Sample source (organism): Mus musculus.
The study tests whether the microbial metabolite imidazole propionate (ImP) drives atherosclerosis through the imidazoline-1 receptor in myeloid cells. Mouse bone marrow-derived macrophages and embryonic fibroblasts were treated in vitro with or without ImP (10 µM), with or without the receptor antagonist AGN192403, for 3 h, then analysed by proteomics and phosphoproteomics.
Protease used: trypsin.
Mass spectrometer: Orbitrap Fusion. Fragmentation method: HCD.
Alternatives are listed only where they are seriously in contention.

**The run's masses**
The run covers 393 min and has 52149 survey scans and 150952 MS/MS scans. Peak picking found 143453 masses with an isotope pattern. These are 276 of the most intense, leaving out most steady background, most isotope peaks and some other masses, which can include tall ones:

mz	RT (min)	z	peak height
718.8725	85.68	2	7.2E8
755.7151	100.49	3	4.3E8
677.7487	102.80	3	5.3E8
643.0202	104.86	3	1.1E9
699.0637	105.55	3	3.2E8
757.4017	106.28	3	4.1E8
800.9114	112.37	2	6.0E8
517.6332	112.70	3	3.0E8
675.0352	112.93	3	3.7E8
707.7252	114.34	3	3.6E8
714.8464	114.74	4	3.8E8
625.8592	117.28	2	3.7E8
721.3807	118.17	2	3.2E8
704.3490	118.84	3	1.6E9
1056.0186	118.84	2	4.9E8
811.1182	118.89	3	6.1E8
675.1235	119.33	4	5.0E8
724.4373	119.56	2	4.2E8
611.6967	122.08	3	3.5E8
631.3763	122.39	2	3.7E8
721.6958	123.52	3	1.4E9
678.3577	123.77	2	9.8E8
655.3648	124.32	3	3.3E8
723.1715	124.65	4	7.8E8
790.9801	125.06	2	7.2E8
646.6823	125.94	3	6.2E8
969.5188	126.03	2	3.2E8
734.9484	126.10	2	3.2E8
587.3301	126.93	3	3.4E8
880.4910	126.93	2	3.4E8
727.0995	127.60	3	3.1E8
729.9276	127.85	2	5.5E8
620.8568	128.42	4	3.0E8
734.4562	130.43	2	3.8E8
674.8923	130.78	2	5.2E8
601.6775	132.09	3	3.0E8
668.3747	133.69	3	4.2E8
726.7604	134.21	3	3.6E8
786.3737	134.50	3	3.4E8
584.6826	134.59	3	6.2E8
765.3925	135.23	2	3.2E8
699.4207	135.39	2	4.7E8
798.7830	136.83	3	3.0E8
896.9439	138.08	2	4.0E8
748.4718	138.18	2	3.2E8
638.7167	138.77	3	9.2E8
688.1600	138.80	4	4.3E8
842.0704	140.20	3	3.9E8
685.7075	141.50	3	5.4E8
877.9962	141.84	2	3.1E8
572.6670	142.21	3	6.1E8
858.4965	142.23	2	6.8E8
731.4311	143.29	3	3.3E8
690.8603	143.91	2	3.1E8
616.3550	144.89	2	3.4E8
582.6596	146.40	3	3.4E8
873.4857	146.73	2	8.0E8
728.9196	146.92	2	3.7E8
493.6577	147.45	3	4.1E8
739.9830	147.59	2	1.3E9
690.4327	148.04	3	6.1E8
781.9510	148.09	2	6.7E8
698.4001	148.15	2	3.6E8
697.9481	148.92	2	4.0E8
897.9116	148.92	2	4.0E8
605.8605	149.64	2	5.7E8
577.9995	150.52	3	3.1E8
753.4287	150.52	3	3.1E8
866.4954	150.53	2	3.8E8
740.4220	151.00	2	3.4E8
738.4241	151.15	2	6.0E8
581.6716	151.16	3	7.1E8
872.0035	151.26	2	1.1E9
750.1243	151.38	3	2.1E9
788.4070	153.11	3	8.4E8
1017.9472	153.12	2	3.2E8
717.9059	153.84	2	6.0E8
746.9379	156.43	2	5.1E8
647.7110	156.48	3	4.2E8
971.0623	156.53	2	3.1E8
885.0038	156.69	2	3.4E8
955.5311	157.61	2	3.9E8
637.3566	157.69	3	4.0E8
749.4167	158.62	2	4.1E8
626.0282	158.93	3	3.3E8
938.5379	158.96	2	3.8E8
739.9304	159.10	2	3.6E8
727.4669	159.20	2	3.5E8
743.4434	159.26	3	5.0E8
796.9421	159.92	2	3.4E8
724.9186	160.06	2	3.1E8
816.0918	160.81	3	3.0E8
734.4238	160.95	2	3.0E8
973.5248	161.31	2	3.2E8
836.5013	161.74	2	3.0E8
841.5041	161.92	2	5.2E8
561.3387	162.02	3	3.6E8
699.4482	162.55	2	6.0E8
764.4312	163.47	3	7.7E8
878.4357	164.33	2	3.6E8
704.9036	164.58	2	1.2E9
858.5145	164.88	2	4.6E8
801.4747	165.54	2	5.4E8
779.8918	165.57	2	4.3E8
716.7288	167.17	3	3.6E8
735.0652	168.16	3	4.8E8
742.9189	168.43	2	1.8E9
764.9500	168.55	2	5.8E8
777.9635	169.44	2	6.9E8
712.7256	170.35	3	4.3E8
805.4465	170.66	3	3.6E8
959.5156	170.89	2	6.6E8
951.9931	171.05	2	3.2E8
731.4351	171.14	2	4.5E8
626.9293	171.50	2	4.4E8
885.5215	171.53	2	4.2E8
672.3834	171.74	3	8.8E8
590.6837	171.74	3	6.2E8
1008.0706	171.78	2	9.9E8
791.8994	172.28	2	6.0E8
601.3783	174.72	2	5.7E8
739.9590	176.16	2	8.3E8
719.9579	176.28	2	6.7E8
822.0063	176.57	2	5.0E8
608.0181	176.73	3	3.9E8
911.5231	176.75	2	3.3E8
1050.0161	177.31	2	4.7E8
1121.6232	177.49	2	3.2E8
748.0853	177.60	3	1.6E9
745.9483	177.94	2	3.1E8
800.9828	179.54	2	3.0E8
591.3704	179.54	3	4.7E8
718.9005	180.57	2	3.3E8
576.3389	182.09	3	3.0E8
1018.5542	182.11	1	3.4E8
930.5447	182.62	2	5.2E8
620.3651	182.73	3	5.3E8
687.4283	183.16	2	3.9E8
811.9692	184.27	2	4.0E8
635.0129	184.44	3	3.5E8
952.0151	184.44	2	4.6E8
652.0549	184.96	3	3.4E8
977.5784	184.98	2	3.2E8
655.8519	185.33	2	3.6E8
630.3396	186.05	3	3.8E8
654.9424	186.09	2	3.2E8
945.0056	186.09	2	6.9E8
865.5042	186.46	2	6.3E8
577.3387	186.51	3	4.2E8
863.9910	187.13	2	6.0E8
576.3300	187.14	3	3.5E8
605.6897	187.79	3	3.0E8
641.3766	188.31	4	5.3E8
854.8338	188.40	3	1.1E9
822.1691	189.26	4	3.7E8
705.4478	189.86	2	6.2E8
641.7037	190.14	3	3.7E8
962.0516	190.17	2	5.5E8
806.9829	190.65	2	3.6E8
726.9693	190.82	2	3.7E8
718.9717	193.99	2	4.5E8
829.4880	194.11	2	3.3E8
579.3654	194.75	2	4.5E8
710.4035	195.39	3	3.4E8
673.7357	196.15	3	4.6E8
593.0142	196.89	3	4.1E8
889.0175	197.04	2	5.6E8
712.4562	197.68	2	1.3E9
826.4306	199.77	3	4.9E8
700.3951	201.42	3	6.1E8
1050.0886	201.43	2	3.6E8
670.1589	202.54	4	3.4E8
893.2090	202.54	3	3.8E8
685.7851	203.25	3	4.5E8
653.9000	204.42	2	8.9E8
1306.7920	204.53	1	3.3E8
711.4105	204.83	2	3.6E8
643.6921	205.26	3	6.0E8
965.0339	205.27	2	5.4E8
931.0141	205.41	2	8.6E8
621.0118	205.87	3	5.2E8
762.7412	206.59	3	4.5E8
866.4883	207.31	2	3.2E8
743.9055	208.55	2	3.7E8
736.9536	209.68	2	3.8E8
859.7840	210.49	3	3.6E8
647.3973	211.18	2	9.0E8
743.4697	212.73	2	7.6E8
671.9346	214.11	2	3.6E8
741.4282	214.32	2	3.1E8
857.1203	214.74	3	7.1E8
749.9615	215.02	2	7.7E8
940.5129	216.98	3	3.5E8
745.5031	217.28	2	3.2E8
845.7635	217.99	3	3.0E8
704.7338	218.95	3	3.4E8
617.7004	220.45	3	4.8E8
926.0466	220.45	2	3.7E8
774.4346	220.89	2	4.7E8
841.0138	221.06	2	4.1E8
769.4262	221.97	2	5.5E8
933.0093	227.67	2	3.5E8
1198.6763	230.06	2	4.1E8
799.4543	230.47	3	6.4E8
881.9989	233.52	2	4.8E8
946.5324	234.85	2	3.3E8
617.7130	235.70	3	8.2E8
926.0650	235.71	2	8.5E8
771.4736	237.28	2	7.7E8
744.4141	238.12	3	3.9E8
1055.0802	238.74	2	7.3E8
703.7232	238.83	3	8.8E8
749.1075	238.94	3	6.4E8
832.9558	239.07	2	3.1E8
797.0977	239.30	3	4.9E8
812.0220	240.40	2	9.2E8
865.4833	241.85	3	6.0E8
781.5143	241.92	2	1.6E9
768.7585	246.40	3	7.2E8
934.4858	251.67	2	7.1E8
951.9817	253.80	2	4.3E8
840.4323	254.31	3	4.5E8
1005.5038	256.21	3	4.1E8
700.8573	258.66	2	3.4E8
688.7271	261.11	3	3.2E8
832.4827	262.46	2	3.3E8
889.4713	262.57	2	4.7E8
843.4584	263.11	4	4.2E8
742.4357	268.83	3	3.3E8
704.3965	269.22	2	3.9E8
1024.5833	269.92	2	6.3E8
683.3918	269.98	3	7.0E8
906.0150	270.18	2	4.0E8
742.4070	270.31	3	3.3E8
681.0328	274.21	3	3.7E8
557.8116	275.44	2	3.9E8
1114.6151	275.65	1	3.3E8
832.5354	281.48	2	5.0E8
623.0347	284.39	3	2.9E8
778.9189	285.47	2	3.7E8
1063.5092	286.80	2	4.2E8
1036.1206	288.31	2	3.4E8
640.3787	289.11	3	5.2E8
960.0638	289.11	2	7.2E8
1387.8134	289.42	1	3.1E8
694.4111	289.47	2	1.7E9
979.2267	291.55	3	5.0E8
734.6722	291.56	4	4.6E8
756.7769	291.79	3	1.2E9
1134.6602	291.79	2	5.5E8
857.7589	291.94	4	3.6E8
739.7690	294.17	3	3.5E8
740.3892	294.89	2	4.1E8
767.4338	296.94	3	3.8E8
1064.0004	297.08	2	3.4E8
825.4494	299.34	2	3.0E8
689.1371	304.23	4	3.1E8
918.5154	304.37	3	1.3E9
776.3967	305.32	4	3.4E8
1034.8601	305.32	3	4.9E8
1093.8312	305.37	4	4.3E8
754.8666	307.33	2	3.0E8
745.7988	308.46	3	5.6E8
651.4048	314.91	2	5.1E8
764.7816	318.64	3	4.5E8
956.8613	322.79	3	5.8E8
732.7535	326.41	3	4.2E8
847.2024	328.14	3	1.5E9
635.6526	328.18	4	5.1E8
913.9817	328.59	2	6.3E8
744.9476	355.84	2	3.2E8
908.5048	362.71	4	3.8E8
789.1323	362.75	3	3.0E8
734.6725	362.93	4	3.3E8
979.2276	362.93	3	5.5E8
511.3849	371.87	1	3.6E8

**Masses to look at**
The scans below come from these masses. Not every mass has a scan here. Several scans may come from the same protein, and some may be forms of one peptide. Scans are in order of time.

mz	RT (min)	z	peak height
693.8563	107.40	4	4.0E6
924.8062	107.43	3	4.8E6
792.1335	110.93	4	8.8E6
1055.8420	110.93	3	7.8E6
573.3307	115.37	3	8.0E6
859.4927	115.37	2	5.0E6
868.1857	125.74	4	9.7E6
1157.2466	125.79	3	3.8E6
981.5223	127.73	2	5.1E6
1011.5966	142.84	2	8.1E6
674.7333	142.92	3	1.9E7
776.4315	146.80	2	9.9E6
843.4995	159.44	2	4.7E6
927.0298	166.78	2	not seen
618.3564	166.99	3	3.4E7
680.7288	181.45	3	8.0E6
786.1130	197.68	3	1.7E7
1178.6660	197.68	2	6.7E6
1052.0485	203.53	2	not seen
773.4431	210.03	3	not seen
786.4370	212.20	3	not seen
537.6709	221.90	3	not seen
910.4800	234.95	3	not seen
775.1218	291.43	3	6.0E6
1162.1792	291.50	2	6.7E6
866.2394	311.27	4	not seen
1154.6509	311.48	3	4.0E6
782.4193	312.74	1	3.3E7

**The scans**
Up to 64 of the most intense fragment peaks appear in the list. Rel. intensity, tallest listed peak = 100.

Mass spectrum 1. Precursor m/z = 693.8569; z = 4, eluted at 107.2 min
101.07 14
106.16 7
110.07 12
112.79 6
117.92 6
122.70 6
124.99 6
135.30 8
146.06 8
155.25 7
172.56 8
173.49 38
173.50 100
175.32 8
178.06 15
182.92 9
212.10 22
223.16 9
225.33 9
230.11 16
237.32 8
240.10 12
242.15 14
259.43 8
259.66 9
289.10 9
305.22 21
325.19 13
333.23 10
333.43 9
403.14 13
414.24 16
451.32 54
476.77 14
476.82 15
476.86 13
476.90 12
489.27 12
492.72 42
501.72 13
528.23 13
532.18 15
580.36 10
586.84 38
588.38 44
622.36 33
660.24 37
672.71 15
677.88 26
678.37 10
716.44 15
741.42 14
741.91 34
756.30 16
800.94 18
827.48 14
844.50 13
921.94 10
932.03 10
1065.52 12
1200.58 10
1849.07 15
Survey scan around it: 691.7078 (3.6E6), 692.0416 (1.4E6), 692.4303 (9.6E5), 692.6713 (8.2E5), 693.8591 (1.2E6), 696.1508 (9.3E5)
Leading candidate: C[+57.0215]QNEQLQTAVTQQASQIQQHK[+304.2071] [0.99]
Source protein: General vesicular transport factor p115 (Uso1, Q9Z1Z0)
Explained peaks:
101.07: Imm-Q
110.07: Imm-H
289.10: b2
305.22: intact tag
403.14: b3
414.24: y4-NH3 2+
451.32: y1
532.18: b4
586.84: y7 2+
588.38: y2
622.36: y8 2+
660.24: b5
677.88: y9-NH3 2+
716.44: y3
741.42: y10-H2O 2+
741.91: y10-NH3 2+
756.30: b6-NH3
800.94: y11 2+
827.48: y4-NH3
844.50: y4

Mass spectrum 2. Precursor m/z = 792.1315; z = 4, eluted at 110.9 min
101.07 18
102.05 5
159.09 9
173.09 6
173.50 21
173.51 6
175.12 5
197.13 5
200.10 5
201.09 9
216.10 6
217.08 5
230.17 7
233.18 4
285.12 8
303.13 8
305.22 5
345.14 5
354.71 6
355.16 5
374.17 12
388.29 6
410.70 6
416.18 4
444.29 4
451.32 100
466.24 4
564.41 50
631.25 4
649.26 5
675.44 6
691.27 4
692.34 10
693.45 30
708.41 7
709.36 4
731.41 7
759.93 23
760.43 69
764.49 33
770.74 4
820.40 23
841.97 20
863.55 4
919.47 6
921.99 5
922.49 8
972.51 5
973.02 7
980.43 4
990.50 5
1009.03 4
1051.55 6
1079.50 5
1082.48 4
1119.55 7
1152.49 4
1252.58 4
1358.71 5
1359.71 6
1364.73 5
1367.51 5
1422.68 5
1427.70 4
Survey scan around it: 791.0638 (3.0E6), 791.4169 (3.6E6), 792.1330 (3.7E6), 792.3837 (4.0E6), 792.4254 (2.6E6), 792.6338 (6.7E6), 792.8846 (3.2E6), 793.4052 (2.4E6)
Leading candidate: SSQASGMSEQASATC[+57.0215]PPRDPEQVAELK[+304.2071] [0.90]
Source protein: General vesicular transport factor p115 (Uso1, Q9Z1Z0)
Explained peaks:
101.07: Imm-Q
102.05: Imm-E
173.09: int(AT)
200.10: int(QA)
201.09: int(AE)
216.10: int(SQ)
217.08: int(SE)
285.12: b3-H2O
303.13: b3
305.22: intact tag
345.14: int(SEQ)
355.16: int(PEQ)
374.17: b4
416.18: int(SEQA)
451.32: y1
466.24: int(PPRD)
564.41: y2
631.25: b7-H2O
649.26: b7
675.44: y3-H2O
692.34: int(PPRDPE)
693.45: y3
764.49: y4
841.97: y12 2+
863.55: y5
921.99: y13 2+
922.49: y13 2+ isotope
972.51: y14 2+
973.02: y14 2+ isotope
1051.55: y16 2+

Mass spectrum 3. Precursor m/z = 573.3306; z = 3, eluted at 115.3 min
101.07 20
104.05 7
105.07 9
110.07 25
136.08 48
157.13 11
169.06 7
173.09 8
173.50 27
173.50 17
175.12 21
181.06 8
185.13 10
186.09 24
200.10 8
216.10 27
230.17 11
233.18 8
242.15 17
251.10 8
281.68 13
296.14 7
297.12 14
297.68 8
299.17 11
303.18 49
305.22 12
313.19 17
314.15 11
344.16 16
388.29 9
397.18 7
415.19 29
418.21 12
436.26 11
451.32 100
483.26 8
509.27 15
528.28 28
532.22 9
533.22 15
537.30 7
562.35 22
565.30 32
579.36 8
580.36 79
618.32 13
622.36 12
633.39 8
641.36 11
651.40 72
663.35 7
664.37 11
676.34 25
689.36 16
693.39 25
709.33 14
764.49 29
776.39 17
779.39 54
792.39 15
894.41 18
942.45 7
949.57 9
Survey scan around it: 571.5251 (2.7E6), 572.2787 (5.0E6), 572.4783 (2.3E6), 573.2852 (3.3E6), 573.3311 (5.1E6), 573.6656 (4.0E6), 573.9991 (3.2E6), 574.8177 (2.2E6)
Leading candidate: SQQALLQGQLAEK[+304.2071] [0.99]
Source protein: General vesicular transport factor p115 (Uso1, Q9Z1Z0)
Explained peaks:
101.07: Imm-Q
216.10: b2
281.68: y2-H2O 2+
299.17: int(LQG)
305.22: intact tag
313.19: int(QAL)
314.15: int(QGQ)
344.16: b3
397.18: b4-H2O
415.19: b4
451.32: y1
528.28: b5
562.35: y2-H2O
580.36: y2
633.39: y3-H2O
641.36: b6
651.40: y3
764.49: y4
949.57: y6

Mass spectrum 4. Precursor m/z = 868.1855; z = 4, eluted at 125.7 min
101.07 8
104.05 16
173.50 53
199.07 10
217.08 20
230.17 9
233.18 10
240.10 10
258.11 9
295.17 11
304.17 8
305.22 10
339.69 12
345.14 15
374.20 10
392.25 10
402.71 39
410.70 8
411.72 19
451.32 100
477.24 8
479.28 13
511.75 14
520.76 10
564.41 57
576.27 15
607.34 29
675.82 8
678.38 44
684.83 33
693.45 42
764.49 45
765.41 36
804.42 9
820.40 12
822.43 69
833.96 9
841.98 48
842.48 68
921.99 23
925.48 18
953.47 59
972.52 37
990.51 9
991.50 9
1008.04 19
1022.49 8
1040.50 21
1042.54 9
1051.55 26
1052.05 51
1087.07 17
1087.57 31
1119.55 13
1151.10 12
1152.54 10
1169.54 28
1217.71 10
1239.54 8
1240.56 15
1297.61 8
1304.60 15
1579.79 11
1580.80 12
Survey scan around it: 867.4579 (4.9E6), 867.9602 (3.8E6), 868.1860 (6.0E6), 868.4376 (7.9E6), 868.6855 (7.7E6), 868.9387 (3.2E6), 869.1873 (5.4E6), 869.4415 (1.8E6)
Relative to scan 2, the neutral mass is about 304.22 Da heavier. Shared peaks include scan 2's y1, y2, y3, y4, y12 2+, y13 2+, y14 2+ and y16 2+. Moved by the same mass: scan 2's b3 to 607.34, b4 to 678.38, b7 to 953.47.
Leading candidate: [+304.2071]-SSQASGMSEQASATC[+57.0215]PPRDPEQVAELK[+304.2071] [0.99]
Source protein: General vesicular transport factor p115 (Uso1, Q9Z1Z0)
Explained peaks:
101.07: Imm-Q
104.05: Imm-M
199.07: int(SE-H2O)
217.08: int(SE)
240.10: int(EQ-H2O)
258.11: int(EQ)
305.22: intact tag
345.14: int(SEQ)
392.25: b1
451.32: y1
479.28: b2
564.41: y2
607.34: b3
678.38: b4
693.45: y3
764.49: y4
765.41: b5
804.42: b6-H2O
822.43: b6
841.98: y12 2+
842.48: y12 2+ isotope
921.99: y13 2+
925.48: a7
953.47: b7
972.52: y14 2+
1008.04: y15 2+
1022.49: b8-H2O
1040.50: b8
1042.54: y16-H2O 2+
1051.55: y16 2+
1052.05: y16 2+ isotope
1087.07: y17 2+
1087.57: y17 2+ isotope
1151.10: y18 2+
1169.54: b9
1217.71: y8
1297.61: b10

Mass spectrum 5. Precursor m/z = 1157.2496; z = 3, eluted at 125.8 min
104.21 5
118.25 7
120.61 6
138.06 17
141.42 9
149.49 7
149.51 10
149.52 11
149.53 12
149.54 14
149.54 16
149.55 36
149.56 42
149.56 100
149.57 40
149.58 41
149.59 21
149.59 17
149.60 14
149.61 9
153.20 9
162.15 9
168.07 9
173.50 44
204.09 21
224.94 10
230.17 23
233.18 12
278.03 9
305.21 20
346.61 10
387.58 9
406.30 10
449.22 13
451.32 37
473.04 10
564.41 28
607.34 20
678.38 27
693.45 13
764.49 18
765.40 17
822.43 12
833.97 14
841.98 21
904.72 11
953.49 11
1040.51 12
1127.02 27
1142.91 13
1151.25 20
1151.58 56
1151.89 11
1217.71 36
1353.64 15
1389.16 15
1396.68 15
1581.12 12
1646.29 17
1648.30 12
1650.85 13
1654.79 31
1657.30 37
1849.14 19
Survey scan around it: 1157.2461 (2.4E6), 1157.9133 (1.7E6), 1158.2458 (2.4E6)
Same neutral mass as scan 4, in a different charge state and at about the same time. Shared peaks include scan 4's b6, b8, y1, y2, y3, y4, y8 and y12 2+.
Leading candidate: [+304.2071]-SSQASGMSEQASATC[+57.0215]PPRDPEQVAELK[+304.2071] [0.90]
Source protein: General vesicular transport factor p115 (Uso1, Q9Z1Z0)
Explained peaks:
305.21: intact tag
451.32: y1
564.41: y2
607.34: b3
678.38: b4
693.45: y3
764.49: y4
765.40: b5
822.43: b6
841.98: y12 2+
1040.51: b8
1127.02: b19 2+
1151.25: p-H2O 3+
1151.58: p-NH3 3+
1217.71: y8
1353.64: b23 2+
1389.16: b24 2+
1396.68: y23 2+

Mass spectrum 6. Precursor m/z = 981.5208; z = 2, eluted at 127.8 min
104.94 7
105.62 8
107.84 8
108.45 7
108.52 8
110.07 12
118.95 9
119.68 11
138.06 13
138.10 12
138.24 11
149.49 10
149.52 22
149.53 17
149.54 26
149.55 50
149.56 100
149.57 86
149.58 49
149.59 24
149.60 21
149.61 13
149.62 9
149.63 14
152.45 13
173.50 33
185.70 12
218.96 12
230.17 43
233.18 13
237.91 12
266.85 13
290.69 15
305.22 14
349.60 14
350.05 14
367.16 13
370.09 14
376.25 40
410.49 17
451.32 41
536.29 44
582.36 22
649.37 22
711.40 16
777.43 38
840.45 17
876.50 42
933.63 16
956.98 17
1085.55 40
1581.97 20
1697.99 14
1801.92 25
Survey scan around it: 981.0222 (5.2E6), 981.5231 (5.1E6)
Leading candidate: [+304.2071]-AC[+57.0215]LQVGTSEEMK[+304.2071] isolated at M+1 [0.99]
Source protein: Nuclear pore complex protein Nup214 (Nup214, Q80U93)
Explained peaks:
305.22: intact tag
376.25: b1
451.32: y1
536.29: b2
582.36: y2
649.37: b3
711.40: y3
777.43: b4
840.45: y4
876.50: b5
1085.55: y7

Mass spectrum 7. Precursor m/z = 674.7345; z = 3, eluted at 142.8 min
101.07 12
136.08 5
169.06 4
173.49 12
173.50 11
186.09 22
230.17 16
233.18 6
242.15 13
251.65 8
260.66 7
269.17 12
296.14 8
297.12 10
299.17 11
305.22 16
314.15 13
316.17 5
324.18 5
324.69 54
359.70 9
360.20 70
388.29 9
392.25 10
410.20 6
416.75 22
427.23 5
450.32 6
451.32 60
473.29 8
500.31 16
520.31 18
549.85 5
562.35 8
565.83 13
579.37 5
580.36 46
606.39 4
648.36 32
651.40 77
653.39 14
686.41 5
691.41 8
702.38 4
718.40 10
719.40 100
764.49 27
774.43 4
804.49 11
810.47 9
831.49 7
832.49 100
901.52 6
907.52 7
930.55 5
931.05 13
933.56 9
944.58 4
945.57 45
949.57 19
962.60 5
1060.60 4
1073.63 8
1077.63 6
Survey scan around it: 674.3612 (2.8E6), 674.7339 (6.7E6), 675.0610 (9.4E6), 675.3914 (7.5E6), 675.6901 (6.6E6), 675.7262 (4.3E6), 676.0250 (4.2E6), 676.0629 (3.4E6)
Relative to scan 3, this peptide measures about 304.21 Da heavier. The peaks in common include scan 3's y1, y2, y3, y4 and y6. Shifted by that mass: that scan's b2 to 520.31, b3 to 648.36, b4 to 719.40, b5 to 832.49, b6 to 945.57.
Leading candidate: [+304.2071]-SQQALLQGQLAEK[+304.2071] [0.99]
Source protein: General vesicular transport factor p115 (Uso1, Q9Z1Z0)
Explained peaks:
101.07: Imm-Q
186.09: int(QG)
242.15: int(LQ)
299.17: int(LQG)
305.22: intact tag
314.15: int(QGQ)
392.25: b1
427.23: int(LQGQ)
451.32: y1
520.31: b2
562.35: y2-H2O
580.36: y2
648.36: b3
651.40: y3
691.41: a4
702.38: b4-NH3
719.40: b4
764.49: y4
804.49: a5
832.49: b5
945.57: b6
949.57: y6
1060.60: y7-NH3
1073.63: b7
1077.63: y7

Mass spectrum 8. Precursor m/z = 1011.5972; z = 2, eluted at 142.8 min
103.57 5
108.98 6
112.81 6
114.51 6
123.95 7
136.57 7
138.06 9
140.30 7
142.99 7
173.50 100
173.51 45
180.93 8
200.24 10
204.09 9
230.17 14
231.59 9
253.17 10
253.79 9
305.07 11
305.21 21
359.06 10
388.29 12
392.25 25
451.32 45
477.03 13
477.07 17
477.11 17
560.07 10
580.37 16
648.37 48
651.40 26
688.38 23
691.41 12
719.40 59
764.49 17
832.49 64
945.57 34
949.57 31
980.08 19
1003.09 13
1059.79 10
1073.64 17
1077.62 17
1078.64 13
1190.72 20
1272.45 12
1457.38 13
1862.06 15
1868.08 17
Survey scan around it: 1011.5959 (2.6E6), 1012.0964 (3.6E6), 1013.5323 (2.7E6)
The same neutral mass as scan 7, at another charge and at about the same time. Shared peaks include that scan's b6, b7, y1, y2, y3, y4, y6 and y7.
Leading candidate: [+304.2071]-SQQALLQGQLAEK[+304.2071] [0.99]
Source protein: General vesicular transport factor p115 (Uso1, Q9Z1Z0)
Explained peaks:
305.21: intact tag
392.25: b1
451.32: y1
580.37: y2
648.37: b3
651.40: y3
691.41: a4
719.40: b4
764.49: y4
832.49: b5
945.57: b6
949.57: y6
1003.09: p-NH3 2+
1073.64: b7
1077.62: y7
1190.72: y8

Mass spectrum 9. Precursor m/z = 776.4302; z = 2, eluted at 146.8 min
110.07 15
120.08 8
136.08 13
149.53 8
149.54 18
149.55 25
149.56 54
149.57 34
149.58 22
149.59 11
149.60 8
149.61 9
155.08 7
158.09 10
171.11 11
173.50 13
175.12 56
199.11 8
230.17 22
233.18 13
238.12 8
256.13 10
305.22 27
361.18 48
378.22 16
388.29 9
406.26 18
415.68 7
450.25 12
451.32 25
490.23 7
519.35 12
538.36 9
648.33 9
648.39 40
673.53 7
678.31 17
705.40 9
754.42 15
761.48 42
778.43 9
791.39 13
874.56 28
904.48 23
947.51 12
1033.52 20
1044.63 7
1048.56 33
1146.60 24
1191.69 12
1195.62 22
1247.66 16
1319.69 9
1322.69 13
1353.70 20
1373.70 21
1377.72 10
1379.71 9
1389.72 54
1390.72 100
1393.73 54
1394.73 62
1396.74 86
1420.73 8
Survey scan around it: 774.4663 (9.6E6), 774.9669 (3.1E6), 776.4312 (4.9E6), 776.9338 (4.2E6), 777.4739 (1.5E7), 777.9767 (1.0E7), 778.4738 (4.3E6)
Leading candidate: [+304.2071]-TLELISTEGER [0.99]
Source protein: Nuclear pore complex protein Nup214 (Nup214, Q80U93)
Explained peaks:
158.09: y1-NH3
175.12: y1
305.22: intact tag
361.18: y3
406.26: b1
490.23: y4
519.35: b2
648.39: b3
678.31: y6
761.48: b4
791.39: y7
874.56: b5
904.48: y8
1033.52: y9
1044.63: b7-H2O
1146.60: y10
1191.69: b8

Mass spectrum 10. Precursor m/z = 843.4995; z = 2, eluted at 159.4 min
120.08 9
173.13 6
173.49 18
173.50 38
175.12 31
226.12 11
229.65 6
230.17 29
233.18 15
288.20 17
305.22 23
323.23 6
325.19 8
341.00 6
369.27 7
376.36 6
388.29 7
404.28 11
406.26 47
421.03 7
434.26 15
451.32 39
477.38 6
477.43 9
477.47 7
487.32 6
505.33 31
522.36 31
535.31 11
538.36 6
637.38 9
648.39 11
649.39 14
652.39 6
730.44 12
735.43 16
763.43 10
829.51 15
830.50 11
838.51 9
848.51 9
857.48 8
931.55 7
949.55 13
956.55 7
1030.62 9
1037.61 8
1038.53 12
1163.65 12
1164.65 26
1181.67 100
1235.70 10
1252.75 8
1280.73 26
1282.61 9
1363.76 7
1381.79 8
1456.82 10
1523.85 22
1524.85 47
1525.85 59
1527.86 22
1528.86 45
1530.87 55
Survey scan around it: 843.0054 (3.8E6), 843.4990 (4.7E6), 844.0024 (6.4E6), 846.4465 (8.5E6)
Leading candidate: [+304.2071]-TVPQVVNVQELR [0.99]
Source protein: Nuclear pore complex protein Nup214 (Nup214, Q80U93)
Explained peaks:
175.12: y1
288.20: y2
305.22: intact tag
325.19: int(VPQ)
406.26: b1
487.32: b2-H2O
505.33: b2
730.44: b4
829.51: b5
857.48: y7
956.55: y8
1163.65: y10-H2O
1181.67: y10
1280.73: y11
Further peaks fit a co-eluting peptide: [+304.2071]-ETLSLTVDAK[+304.2071], 2+, precursor 843.00. Ions: y1 451.32, y2 522.36, b2 535.31, b3 648.39, b4 735.43, b5 848.51, b6 949.55, y7 1037.61

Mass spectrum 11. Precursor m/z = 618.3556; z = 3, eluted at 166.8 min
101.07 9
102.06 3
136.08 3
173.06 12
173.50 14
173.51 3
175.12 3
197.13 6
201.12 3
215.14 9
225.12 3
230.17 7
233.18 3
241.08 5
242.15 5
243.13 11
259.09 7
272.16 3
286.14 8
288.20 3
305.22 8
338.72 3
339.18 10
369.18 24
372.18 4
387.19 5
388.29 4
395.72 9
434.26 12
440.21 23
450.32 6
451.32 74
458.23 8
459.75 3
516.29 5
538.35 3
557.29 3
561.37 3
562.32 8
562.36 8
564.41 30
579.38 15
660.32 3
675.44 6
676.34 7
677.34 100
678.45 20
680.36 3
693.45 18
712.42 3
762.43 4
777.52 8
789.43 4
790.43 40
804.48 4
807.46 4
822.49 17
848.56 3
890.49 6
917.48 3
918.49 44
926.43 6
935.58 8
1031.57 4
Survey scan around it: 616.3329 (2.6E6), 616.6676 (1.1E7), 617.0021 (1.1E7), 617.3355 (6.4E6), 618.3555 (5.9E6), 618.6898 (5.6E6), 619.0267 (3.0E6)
Leading candidate: [+304.2071]-EQDLQLEELK[+304.2071] [0.99]
Source protein: General vesicular transport factor p115 (Uso1, Q9Z1Z0)
Explained peaks:
101.07: Imm-Q
102.06: Imm-E
215.14: int(LE-CO)
225.12: int(LE-H2O)
241.08: int(EE-H2O)
242.15: int(LQ)
243.13: int(LE)
259.09: int(EE)
305.22: intact tag
372.18: int(LEE)
434.26: b1
451.32: y1
562.32: b2
564.41: y2
660.32: b3-NH3
675.44: y3-H2O
677.34: b3
693.45: y3
762.43: a4
790.43: b4
804.48: y4-H2O
822.49: y4
890.49: a5
918.49: b5
935.58: y5
1031.57: b6

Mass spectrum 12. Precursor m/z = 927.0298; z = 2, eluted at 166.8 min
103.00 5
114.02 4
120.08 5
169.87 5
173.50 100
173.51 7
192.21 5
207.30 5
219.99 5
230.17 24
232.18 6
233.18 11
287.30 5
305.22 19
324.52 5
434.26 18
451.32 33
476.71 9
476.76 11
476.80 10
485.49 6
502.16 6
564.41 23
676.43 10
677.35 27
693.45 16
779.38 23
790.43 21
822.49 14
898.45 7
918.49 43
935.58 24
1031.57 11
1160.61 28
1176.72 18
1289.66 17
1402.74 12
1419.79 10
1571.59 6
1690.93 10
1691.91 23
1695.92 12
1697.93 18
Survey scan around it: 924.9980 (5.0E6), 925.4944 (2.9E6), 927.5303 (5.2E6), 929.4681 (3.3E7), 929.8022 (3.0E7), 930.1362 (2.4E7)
Same neutral mass as scan 11, in a different charge state and at about the same time. Recurring here: scan 11's b4, b5, b6, y1, y2, y3, y4 and y5.
Leading candidate: [+304.2071]-EQDLQLEELK[+304.2071] [0.99]
Source protein: General vesicular transport factor p115 (Uso1, Q9Z1Z0)
Explained peaks:
305.22: intact tag
434.26: b1
451.32: y1
564.41: y2
677.35: b3
693.45: y3
790.43: b4
822.49: y4
918.49: b5
935.58: y5
1031.57: b6
1160.61: b7
1176.72: y7
1289.66: b8
1402.74: b9

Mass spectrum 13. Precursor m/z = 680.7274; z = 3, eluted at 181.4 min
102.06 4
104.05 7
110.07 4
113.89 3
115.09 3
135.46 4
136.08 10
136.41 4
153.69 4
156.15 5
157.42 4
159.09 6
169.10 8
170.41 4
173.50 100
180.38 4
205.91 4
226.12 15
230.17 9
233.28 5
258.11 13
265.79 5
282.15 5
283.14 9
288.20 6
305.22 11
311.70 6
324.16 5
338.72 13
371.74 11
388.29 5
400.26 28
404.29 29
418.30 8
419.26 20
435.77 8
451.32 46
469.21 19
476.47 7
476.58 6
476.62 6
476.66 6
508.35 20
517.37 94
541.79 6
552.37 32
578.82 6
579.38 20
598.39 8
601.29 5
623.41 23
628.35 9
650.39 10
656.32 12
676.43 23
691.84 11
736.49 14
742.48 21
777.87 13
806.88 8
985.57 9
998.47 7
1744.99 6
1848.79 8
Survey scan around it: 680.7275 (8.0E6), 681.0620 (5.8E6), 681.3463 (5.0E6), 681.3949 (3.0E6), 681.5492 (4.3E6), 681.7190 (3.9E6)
Leading candidate: [+304.2071]-VIPQGADSTMLATK[+304.2071] [0.99]
Source protein: Nuclear pore complex protein Nup214 (Nup214, Q80U93)
Explained peaks:
104.05: Imm-M
283.14: int(PQG)
305.22: intact tag
404.29: b1
451.32: y1
469.21: int(PQGAD)
517.37: b2
552.37: y2
623.41: y3
736.49: y4
742.48: b4
985.57: b7

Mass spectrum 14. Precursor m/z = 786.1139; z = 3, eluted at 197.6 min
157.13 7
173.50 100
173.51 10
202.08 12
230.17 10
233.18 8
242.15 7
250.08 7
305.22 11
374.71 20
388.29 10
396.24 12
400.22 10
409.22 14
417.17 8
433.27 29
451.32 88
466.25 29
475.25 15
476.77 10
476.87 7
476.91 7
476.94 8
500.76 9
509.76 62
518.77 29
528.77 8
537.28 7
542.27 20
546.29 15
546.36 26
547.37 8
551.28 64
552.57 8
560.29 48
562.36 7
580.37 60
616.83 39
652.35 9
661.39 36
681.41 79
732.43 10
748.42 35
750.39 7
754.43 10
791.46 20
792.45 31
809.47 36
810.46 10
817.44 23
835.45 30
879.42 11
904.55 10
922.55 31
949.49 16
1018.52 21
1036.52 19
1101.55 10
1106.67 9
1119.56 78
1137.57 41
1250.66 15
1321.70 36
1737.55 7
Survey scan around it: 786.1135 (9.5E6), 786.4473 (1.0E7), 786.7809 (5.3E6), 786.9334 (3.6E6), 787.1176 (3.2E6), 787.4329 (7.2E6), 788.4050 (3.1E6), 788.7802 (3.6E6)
Leading candidate: [+304.2071]-QLDSSNSTIAILQTEK[+304.2071] [0.99]
Source protein: General vesicular transport factor p115 (Uso1, Q9Z1Z0)
Explained peaks:
202.08: int(SN)
242.15: int(LQ)
305.22: intact tag
396.24: y4-H2O 2+
433.27: b1
451.32: y1
546.36: b2
562.36: y2-H2O
580.37: y2
661.39: b3
681.41: y3
748.42: b4
791.46: y4-H2O
792.45: y4-NH3
809.47: y4
817.44: b5-H2O
835.45: b5
904.55: y5-H2O
922.55: y5
949.49: b6
1018.52: b7-H2O
1036.52: b7
1106.67: y7
1119.56: b8-H2O
1137.57: b8
1250.66: b9
1321.70: b10

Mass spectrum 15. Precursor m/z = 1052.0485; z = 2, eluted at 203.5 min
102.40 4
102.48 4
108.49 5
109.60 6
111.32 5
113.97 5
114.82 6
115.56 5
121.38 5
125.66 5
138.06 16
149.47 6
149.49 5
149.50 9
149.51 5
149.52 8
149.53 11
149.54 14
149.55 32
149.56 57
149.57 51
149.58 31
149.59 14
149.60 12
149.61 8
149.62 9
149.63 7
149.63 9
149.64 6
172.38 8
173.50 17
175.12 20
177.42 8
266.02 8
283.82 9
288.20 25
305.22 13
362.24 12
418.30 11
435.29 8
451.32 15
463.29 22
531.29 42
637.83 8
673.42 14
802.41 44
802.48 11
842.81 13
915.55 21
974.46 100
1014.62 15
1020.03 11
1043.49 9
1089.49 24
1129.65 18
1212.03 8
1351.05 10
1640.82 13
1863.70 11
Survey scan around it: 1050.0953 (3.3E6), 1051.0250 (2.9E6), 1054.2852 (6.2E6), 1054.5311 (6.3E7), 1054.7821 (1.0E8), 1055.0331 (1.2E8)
Leading candidate: [+304.2071]-GTPLELVN[+0.9840]GDGVDNEIR [0.99]
Source protein: Phosphatidylinositol 4-kinase beta (Pi4kb, Q8BKC8)
Explained peaks:
175.12: y1
288.20: y2
305.22: intact tag
362.24: b1
435.29: a2
463.29: b2
531.29: y4
673.42: b4
802.41: y7
915.55: b6
974.46: y9
1014.62: b7
1089.49: y10
1129.65: b8
1640.82: y15

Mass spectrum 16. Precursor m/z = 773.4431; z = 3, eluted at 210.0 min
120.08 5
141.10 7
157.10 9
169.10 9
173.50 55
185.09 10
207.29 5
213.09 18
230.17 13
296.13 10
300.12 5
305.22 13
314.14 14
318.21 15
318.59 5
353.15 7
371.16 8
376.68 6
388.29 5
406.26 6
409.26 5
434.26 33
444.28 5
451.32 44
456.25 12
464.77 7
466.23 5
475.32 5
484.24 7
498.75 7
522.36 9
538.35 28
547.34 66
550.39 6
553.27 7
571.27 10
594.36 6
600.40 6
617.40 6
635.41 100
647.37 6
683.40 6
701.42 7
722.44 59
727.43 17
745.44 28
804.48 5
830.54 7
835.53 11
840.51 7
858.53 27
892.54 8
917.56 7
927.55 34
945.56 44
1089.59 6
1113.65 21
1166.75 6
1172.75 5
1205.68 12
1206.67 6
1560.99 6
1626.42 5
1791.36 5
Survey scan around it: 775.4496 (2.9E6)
Leading candidate: [+304.2071]-ELPTLSPAPDTGLSPSK[+304.2071] [0.99]
Source protein: Phosphatidylinositol 4-kinase beta (Pi4kb, Q8BKC8)
Explained peaks:
141.10: int(PA-CO)
157.10: int(SP-CO)
169.10: int(PA)
185.09: int(SP)
213.09: int(PD)
296.13: int(PDT-H2O)
305.22: intact tag
314.14: int(PDT)
318.21: y3 2+
371.16: int(PDTG)
406.26: a1
409.26: y5-H2O 2+
434.26: b1
451.32: y1
484.24: int(PDTGL)
538.35: y2
547.34: b2
617.40: y3-H2O
635.41: y3
722.44: y4
727.43: b4-H2O
745.44: b4
830.54: a5
835.53: y5
858.53: b5
892.54: y6
917.56: a6
927.55: b6-H2O
945.56: b6
1113.65: b8
1205.68: y9

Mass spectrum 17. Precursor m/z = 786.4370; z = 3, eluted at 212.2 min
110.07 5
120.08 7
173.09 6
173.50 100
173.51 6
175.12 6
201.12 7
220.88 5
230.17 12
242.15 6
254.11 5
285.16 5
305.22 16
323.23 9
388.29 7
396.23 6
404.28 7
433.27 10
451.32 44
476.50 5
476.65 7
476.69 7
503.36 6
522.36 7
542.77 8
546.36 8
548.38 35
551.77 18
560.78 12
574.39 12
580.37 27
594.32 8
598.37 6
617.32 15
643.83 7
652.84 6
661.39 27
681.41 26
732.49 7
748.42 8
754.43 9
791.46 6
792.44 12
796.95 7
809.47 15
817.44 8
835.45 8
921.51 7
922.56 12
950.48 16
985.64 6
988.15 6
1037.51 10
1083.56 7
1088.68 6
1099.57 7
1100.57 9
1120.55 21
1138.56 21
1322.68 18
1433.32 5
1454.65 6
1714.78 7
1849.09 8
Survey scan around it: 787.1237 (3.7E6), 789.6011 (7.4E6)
Against scan 14, the neutral mass is about 0.97 Da heavier. Recurring here: that scan's b3, b4, b5, y1, y2, y3, y4 and y5. Shifted by that mass: that scan's b6 to 950.48, b7 to 1037.51, b8 to 1138.56, b10 to 1322.68.
Leading candidate: [+304.2071]-QLDSSN[+0.9840]STIAILQTEK[+304.2071] [0.99]
Source protein: General vesicular transport factor p115 (Uso1, Q9Z1Z0)
Explained peaks:
242.15: int(LQ)
305.22: intact tag
396.23: y4-H2O 2+
433.27: b1
451.32: y1
546.36: b2
580.37: y2
661.39: b3
681.41: y3
748.42: b4
791.46: y4-H2O
792.44: y4-NH3
809.47: y4
817.44: b5-H2O
835.45: b5
922.56: y5
950.48: b6
1037.51: b7
1088.68: y7-H2O
1120.55: b8-H2O
1138.56: b8
1322.68: b10

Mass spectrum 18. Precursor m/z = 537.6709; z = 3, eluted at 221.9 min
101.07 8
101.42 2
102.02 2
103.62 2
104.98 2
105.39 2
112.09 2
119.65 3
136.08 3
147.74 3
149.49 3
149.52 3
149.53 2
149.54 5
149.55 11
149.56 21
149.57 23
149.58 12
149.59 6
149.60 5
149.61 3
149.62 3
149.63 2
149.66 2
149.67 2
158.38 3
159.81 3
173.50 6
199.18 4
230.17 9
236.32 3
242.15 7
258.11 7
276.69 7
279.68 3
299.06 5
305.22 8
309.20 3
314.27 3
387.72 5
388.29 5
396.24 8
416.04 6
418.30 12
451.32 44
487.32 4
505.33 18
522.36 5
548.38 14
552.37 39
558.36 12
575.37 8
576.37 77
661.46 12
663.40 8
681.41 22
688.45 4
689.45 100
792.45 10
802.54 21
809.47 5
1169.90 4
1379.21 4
Leading candidate: [+304.2071]-LSALLQETK[+304.2071] [0.99]
Source protein: General vesicular transport factor p115 (Uso1, Q9Z1Z0)
Explained peaks:
101.07: Imm-Q
242.15: int(LQ)
258.11: int(QE)
276.69: y2 2+
305.22: intact tag
396.24: y4-H2O 2+
418.30: b1
451.32: y1
487.32: b2-H2O
505.33: b2
548.38: a3
552.37: y2
558.36: b3-H2O
576.37: b3
661.46: a4
663.40: y3-H2O
681.41: y3
689.45: b4
792.45: y4-NH3
802.54: b5
809.47: y4

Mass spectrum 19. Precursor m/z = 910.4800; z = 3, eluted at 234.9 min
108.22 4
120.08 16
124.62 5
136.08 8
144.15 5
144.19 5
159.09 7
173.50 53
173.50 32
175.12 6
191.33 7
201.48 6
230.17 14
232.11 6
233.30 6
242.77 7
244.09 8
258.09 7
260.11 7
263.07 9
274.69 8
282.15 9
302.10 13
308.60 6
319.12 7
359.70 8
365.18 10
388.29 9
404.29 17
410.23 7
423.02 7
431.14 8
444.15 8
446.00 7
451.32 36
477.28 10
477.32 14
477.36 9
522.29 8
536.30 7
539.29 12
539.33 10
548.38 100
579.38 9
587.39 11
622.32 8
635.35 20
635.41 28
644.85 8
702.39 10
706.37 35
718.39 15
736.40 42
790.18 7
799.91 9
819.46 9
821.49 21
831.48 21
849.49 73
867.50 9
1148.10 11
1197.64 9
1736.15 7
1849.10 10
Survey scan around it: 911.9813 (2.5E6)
Leading candidate: [+304.2071]-VC[+57.0215]ATLPPSTGVTC[+57.0215]VC[+57.0215]WSPK[+304.2071] isolated at M+1 [0.99]
Source protein: Nuclear pore complex protein Nup214 (Nup214, Q80U93)
Explained peaks:
159.09: Imm-W
232.11: int(C[+57.0215]V-CO)
260.11: int(C[+57.0215]V)
274.69: y2 2+
282.15: int(PPS)
404.29: b1
451.32: y1
539.29: int(PPSTGV)
548.38: y2
635.35: b3
635.41: y3
718.39: b4-H2O
736.40: b4
799.91: y11 2+
821.49: y4
831.48: b5-H2O
849.49: b5

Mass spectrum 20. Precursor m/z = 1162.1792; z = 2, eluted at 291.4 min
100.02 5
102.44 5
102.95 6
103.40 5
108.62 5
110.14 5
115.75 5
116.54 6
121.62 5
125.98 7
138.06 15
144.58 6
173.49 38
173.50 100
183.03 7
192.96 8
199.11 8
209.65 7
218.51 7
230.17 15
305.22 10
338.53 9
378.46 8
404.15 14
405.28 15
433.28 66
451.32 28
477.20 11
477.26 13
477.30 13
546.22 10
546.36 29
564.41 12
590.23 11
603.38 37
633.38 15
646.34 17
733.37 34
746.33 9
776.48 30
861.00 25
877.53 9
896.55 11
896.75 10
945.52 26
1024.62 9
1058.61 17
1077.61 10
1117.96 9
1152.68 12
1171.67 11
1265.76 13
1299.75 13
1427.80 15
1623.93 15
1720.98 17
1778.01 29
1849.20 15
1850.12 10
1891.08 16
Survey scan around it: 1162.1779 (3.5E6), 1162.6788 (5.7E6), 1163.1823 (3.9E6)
Leading candidate: [+304.2071]-QLGPPVQQIILVSPMGVSR [0.99]
Source protein: General vesicular transport factor p115 (Uso1, Q9Z1Z0)
Explained peaks:
305.22: intact tag
405.28: a1
433.28: b1
546.36: b2
603.38: b3
646.34: y6
733.37: y7
861.00: y16 2+
896.55: b6
945.52: y9
1024.62: b7
1058.61: y10
1152.68: b8
1171.67: y11
1265.76: b9
1299.75: y12
1427.80: y13
1623.93: y15
1720.98: y16
1778.01: y17
1891.08: y18

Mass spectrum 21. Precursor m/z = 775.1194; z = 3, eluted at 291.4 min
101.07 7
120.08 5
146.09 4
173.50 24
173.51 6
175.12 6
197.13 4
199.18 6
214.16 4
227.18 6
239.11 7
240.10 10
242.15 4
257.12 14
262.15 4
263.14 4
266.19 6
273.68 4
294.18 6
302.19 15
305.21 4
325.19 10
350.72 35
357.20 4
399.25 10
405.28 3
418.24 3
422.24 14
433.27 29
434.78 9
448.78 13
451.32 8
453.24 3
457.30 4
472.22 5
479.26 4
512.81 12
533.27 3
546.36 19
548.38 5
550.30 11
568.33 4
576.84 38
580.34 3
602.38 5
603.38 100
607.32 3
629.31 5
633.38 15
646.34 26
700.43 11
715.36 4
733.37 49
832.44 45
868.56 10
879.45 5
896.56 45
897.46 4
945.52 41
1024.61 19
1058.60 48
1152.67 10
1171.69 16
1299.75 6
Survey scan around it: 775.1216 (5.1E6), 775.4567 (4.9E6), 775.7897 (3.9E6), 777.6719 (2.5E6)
The same neutral mass as scan 20, in a different charge state and at about the same time. The peaks in common include that scan's b7, b8, y6, y7, y9, y10, y11 and y12.
Leading candidate: [+304.2071]-QLGPPVQQIILVSPMGVSR [0.99]
Source protein: General vesicular transport factor p115 (Uso1, Q9Z1Z0)
Explained peaks:
101.07: Imm-Q
175.12: y1
197.13: int(PV)
199.18: int(II-CO)
214.16: int(QI-CO)
227.18: int(II)
242.15: int(QI)
257.12: int(QQ)
262.15: y2
294.18: int(PPV)
305.21: intact tag
325.19: int(PVQ)
405.28: a1
418.24: y4
422.24: int(PPVQ)
433.27: b1
453.24: int(PVQQ)
472.22: int(PMGVS)
546.36: b2
550.30: int(PPVQQ)
603.38: b3
629.31: y6-NH3
646.34: y6
700.43: b4
715.36: y7-H2O
733.37: y7
832.44: y8
868.56: a6
896.56: b6
945.52: y9
1024.61: b7
1058.60: y10
1152.67: b8
1171.69: y11
1299.75: y12

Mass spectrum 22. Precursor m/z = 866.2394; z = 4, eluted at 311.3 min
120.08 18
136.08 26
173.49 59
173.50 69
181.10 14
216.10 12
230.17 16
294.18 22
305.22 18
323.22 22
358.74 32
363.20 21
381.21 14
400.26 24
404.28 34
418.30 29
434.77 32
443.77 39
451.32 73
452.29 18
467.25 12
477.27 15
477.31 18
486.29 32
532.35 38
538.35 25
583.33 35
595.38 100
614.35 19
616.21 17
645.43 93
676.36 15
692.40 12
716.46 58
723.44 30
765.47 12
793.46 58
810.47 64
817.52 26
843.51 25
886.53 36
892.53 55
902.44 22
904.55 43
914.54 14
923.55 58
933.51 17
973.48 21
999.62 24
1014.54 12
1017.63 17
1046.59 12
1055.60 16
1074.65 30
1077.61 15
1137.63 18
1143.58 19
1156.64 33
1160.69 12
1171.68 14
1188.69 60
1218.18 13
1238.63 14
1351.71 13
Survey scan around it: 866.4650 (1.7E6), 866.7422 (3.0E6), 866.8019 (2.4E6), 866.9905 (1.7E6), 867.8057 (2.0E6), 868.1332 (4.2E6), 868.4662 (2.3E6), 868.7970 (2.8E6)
Leading candidate: [+304.2071]-VQLATSIGNPPVSLLQQC[+57.0215]TNILSQGSK[+304.2071] [0.99]
Source protein: General vesicular transport factor p115 (Uso1, Q9Z1Z0)
Explained peaks:
216.10: int(TN)
294.18: int(PPV)
305.22: intact tag
381.21: int(PPVS)
404.28: b1
451.32: y1
532.35: b2
538.35: y2
595.38: y3
645.43: b3
716.46: b4
723.44: y4
810.47: y5
817.52: b5
886.53: b6-H2O
904.55: b6
923.55: y6
999.62: b7-H2O
1017.63: b7
1074.65: b8
1137.63: y18 2+
1171.68: b9-NH3
1188.69: b9

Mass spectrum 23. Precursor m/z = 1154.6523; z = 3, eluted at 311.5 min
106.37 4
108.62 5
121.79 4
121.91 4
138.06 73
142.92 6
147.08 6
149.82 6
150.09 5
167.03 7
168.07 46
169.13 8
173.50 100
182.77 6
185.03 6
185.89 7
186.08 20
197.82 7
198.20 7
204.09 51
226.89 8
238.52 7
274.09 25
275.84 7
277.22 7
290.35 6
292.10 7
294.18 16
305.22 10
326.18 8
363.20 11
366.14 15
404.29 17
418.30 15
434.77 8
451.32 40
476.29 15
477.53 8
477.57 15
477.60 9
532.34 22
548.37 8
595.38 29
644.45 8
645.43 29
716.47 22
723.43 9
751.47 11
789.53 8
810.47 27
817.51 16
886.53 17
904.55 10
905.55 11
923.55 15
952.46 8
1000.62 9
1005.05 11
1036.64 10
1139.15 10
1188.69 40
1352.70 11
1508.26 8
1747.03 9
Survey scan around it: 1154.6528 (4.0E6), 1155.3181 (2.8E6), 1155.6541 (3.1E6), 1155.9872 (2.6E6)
The same neutral mass as scan 22, in a different charge state and at about the same time. The peaks in common include that scan's b5, b6, b9, y1, y3, y4, y5 and y6.
Leading candidate: [+304.2071]-VQLATSIGNPPVSLLQQC[+57.0215]TNILSQGSK[+304.2071] [0.99]
Source protein: General vesicular transport factor p115 (Uso1, Q9Z1Z0)
Explained peaks:
294.18: int(PPV)
305.22: intact tag
404.29: b1
451.32: y1
532.34: b2
595.38: y3
645.43: b3
716.47: b4
723.43: y4
810.47: y5
817.51: b5
886.53: b6-H2O
904.55: b6
905.55: y6-H2O
923.55: y6
1036.64: y7
1188.69: b9

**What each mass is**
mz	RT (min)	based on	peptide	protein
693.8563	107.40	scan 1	C[+57.0215]QNEQLQTAVTQQASQIQQHK[+304.2071]	Uso1
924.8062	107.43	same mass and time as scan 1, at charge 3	C[+57.0215]QNEQLQTAVTQQASQIQQHK[+304.2071]	Uso1
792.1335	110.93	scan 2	SSQASGMSEQASATC[+57.0215]PPRDPEQVAELK[+304.2071]	Uso1
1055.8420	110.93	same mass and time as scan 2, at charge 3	SSQASGMSEQASATC[+57.0215]PPRDPEQVAELK[+304.2071]	Uso1
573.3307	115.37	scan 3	SQQALLQGQLAEK[+304.2071]	Uso1
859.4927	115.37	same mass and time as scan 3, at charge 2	SQQALLQGQLAEK[+304.2071]	Uso1
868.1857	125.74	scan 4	[+304.2071]-SSQASGMSEQASATC[+57.0215]PPRDPEQVAELK[+304.2071]	Uso1
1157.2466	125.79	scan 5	[+304.2071]-SSQASGMSEQASATC[+57.0215]PPRDPEQVAELK[+304.2071]	Uso1
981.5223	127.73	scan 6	[+304.2071]-AC[+57.0215]LQVGTSEEMK[+304.2071] isolated at M+1	Nup214
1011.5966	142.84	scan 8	[+304.2071]-SQQALLQGQLAEK[+304.2071]	Uso1
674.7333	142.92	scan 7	[+304.2071]-SQQALLQGQLAEK[+304.2071]	Uso1
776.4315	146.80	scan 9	[+304.2071]-TLELISTEGER	Nup214
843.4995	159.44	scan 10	[+304.2071]-TVPQVVNVQELR	Nup214
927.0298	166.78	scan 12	[+304.2071]-EQDLQLEELK[+304.2071]	Uso1
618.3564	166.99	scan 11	[+304.2071]-EQDLQLEELK[+304.2071]	Uso1
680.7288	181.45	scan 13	[+304.2071]-VIPQGADSTMLATK[+304.2071]	Nup214
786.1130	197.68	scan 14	[+304.2071]-QLDSSNSTIAILQTEK[+304.2071]	Uso1
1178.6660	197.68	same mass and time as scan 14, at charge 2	[+304.2071]-QLDSSNSTIAILQTEK[+304.2071]	Uso1
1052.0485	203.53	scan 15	[+304.2071]-GTPLELVN[+0.9840]GDGVDNEIR	Pi4kb
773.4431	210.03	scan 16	[+304.2071]-ELPTLSPAPDTGLSPSK[+304.2071]	Pi4kb
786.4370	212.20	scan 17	[+304.2071]-QLDSSN[+0.9840]STIAILQTEK[+304.2071]	Uso1
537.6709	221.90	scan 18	[+304.2071]-LSALLQETK[+304.2071]	Uso1
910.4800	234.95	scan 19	[+304.2071]-VC[+57.0215]ATLPPSTGVTC[+57.0215]VC[+57.0215]WSPK[+304.2071] isolated at M+1	Nup214
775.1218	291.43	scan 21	[+304.2071]-QLGPPVQQIILVSPMGVSR	Uso1
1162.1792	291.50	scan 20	[+304.2071]-QLGPPVQQIILVSPMGVSR	Uso1
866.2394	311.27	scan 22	[+304.2071]-VQLATSIGNPPVSLLQQC[+57.0215]TNILSQGSK[+304.2071]	Uso1
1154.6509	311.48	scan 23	[+304.2071]-VQLATSIGNPPVSLLQQC[+57.0215]TNILSQGSK[+304.2071]	Uso1
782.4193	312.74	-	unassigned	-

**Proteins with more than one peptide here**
- Scans 1, 2, 3, 4, 5, 7, 8, 11, 12, 14, 17, 18, 20, 21, 22 and 23: 8 peptides of General vesicular transport factor p115 (Uso1, Q9Z1Z0). These scans cover residues 152-170, 461-487, 661-670, 678-698, 744-756, 765-791, 850-858 and 877-892 of its 959 residues.
- Scans 6, 9, 10, 13 and 19: 5 peptides of Nuclear pore complex protein Nup214 (Nup214, Q80U93). These scans cover residues 185-203, 416-426, 721-732, 1066-1079 and 1124-1135 of its 2085 residues.
- Scans 15 and 16: 2 peptides of Phosphatidylinositol 4-kinase beta (Pi4kb, Q8BKC8). These scans cover residues 72-88 and 253-269 of its 816 residues.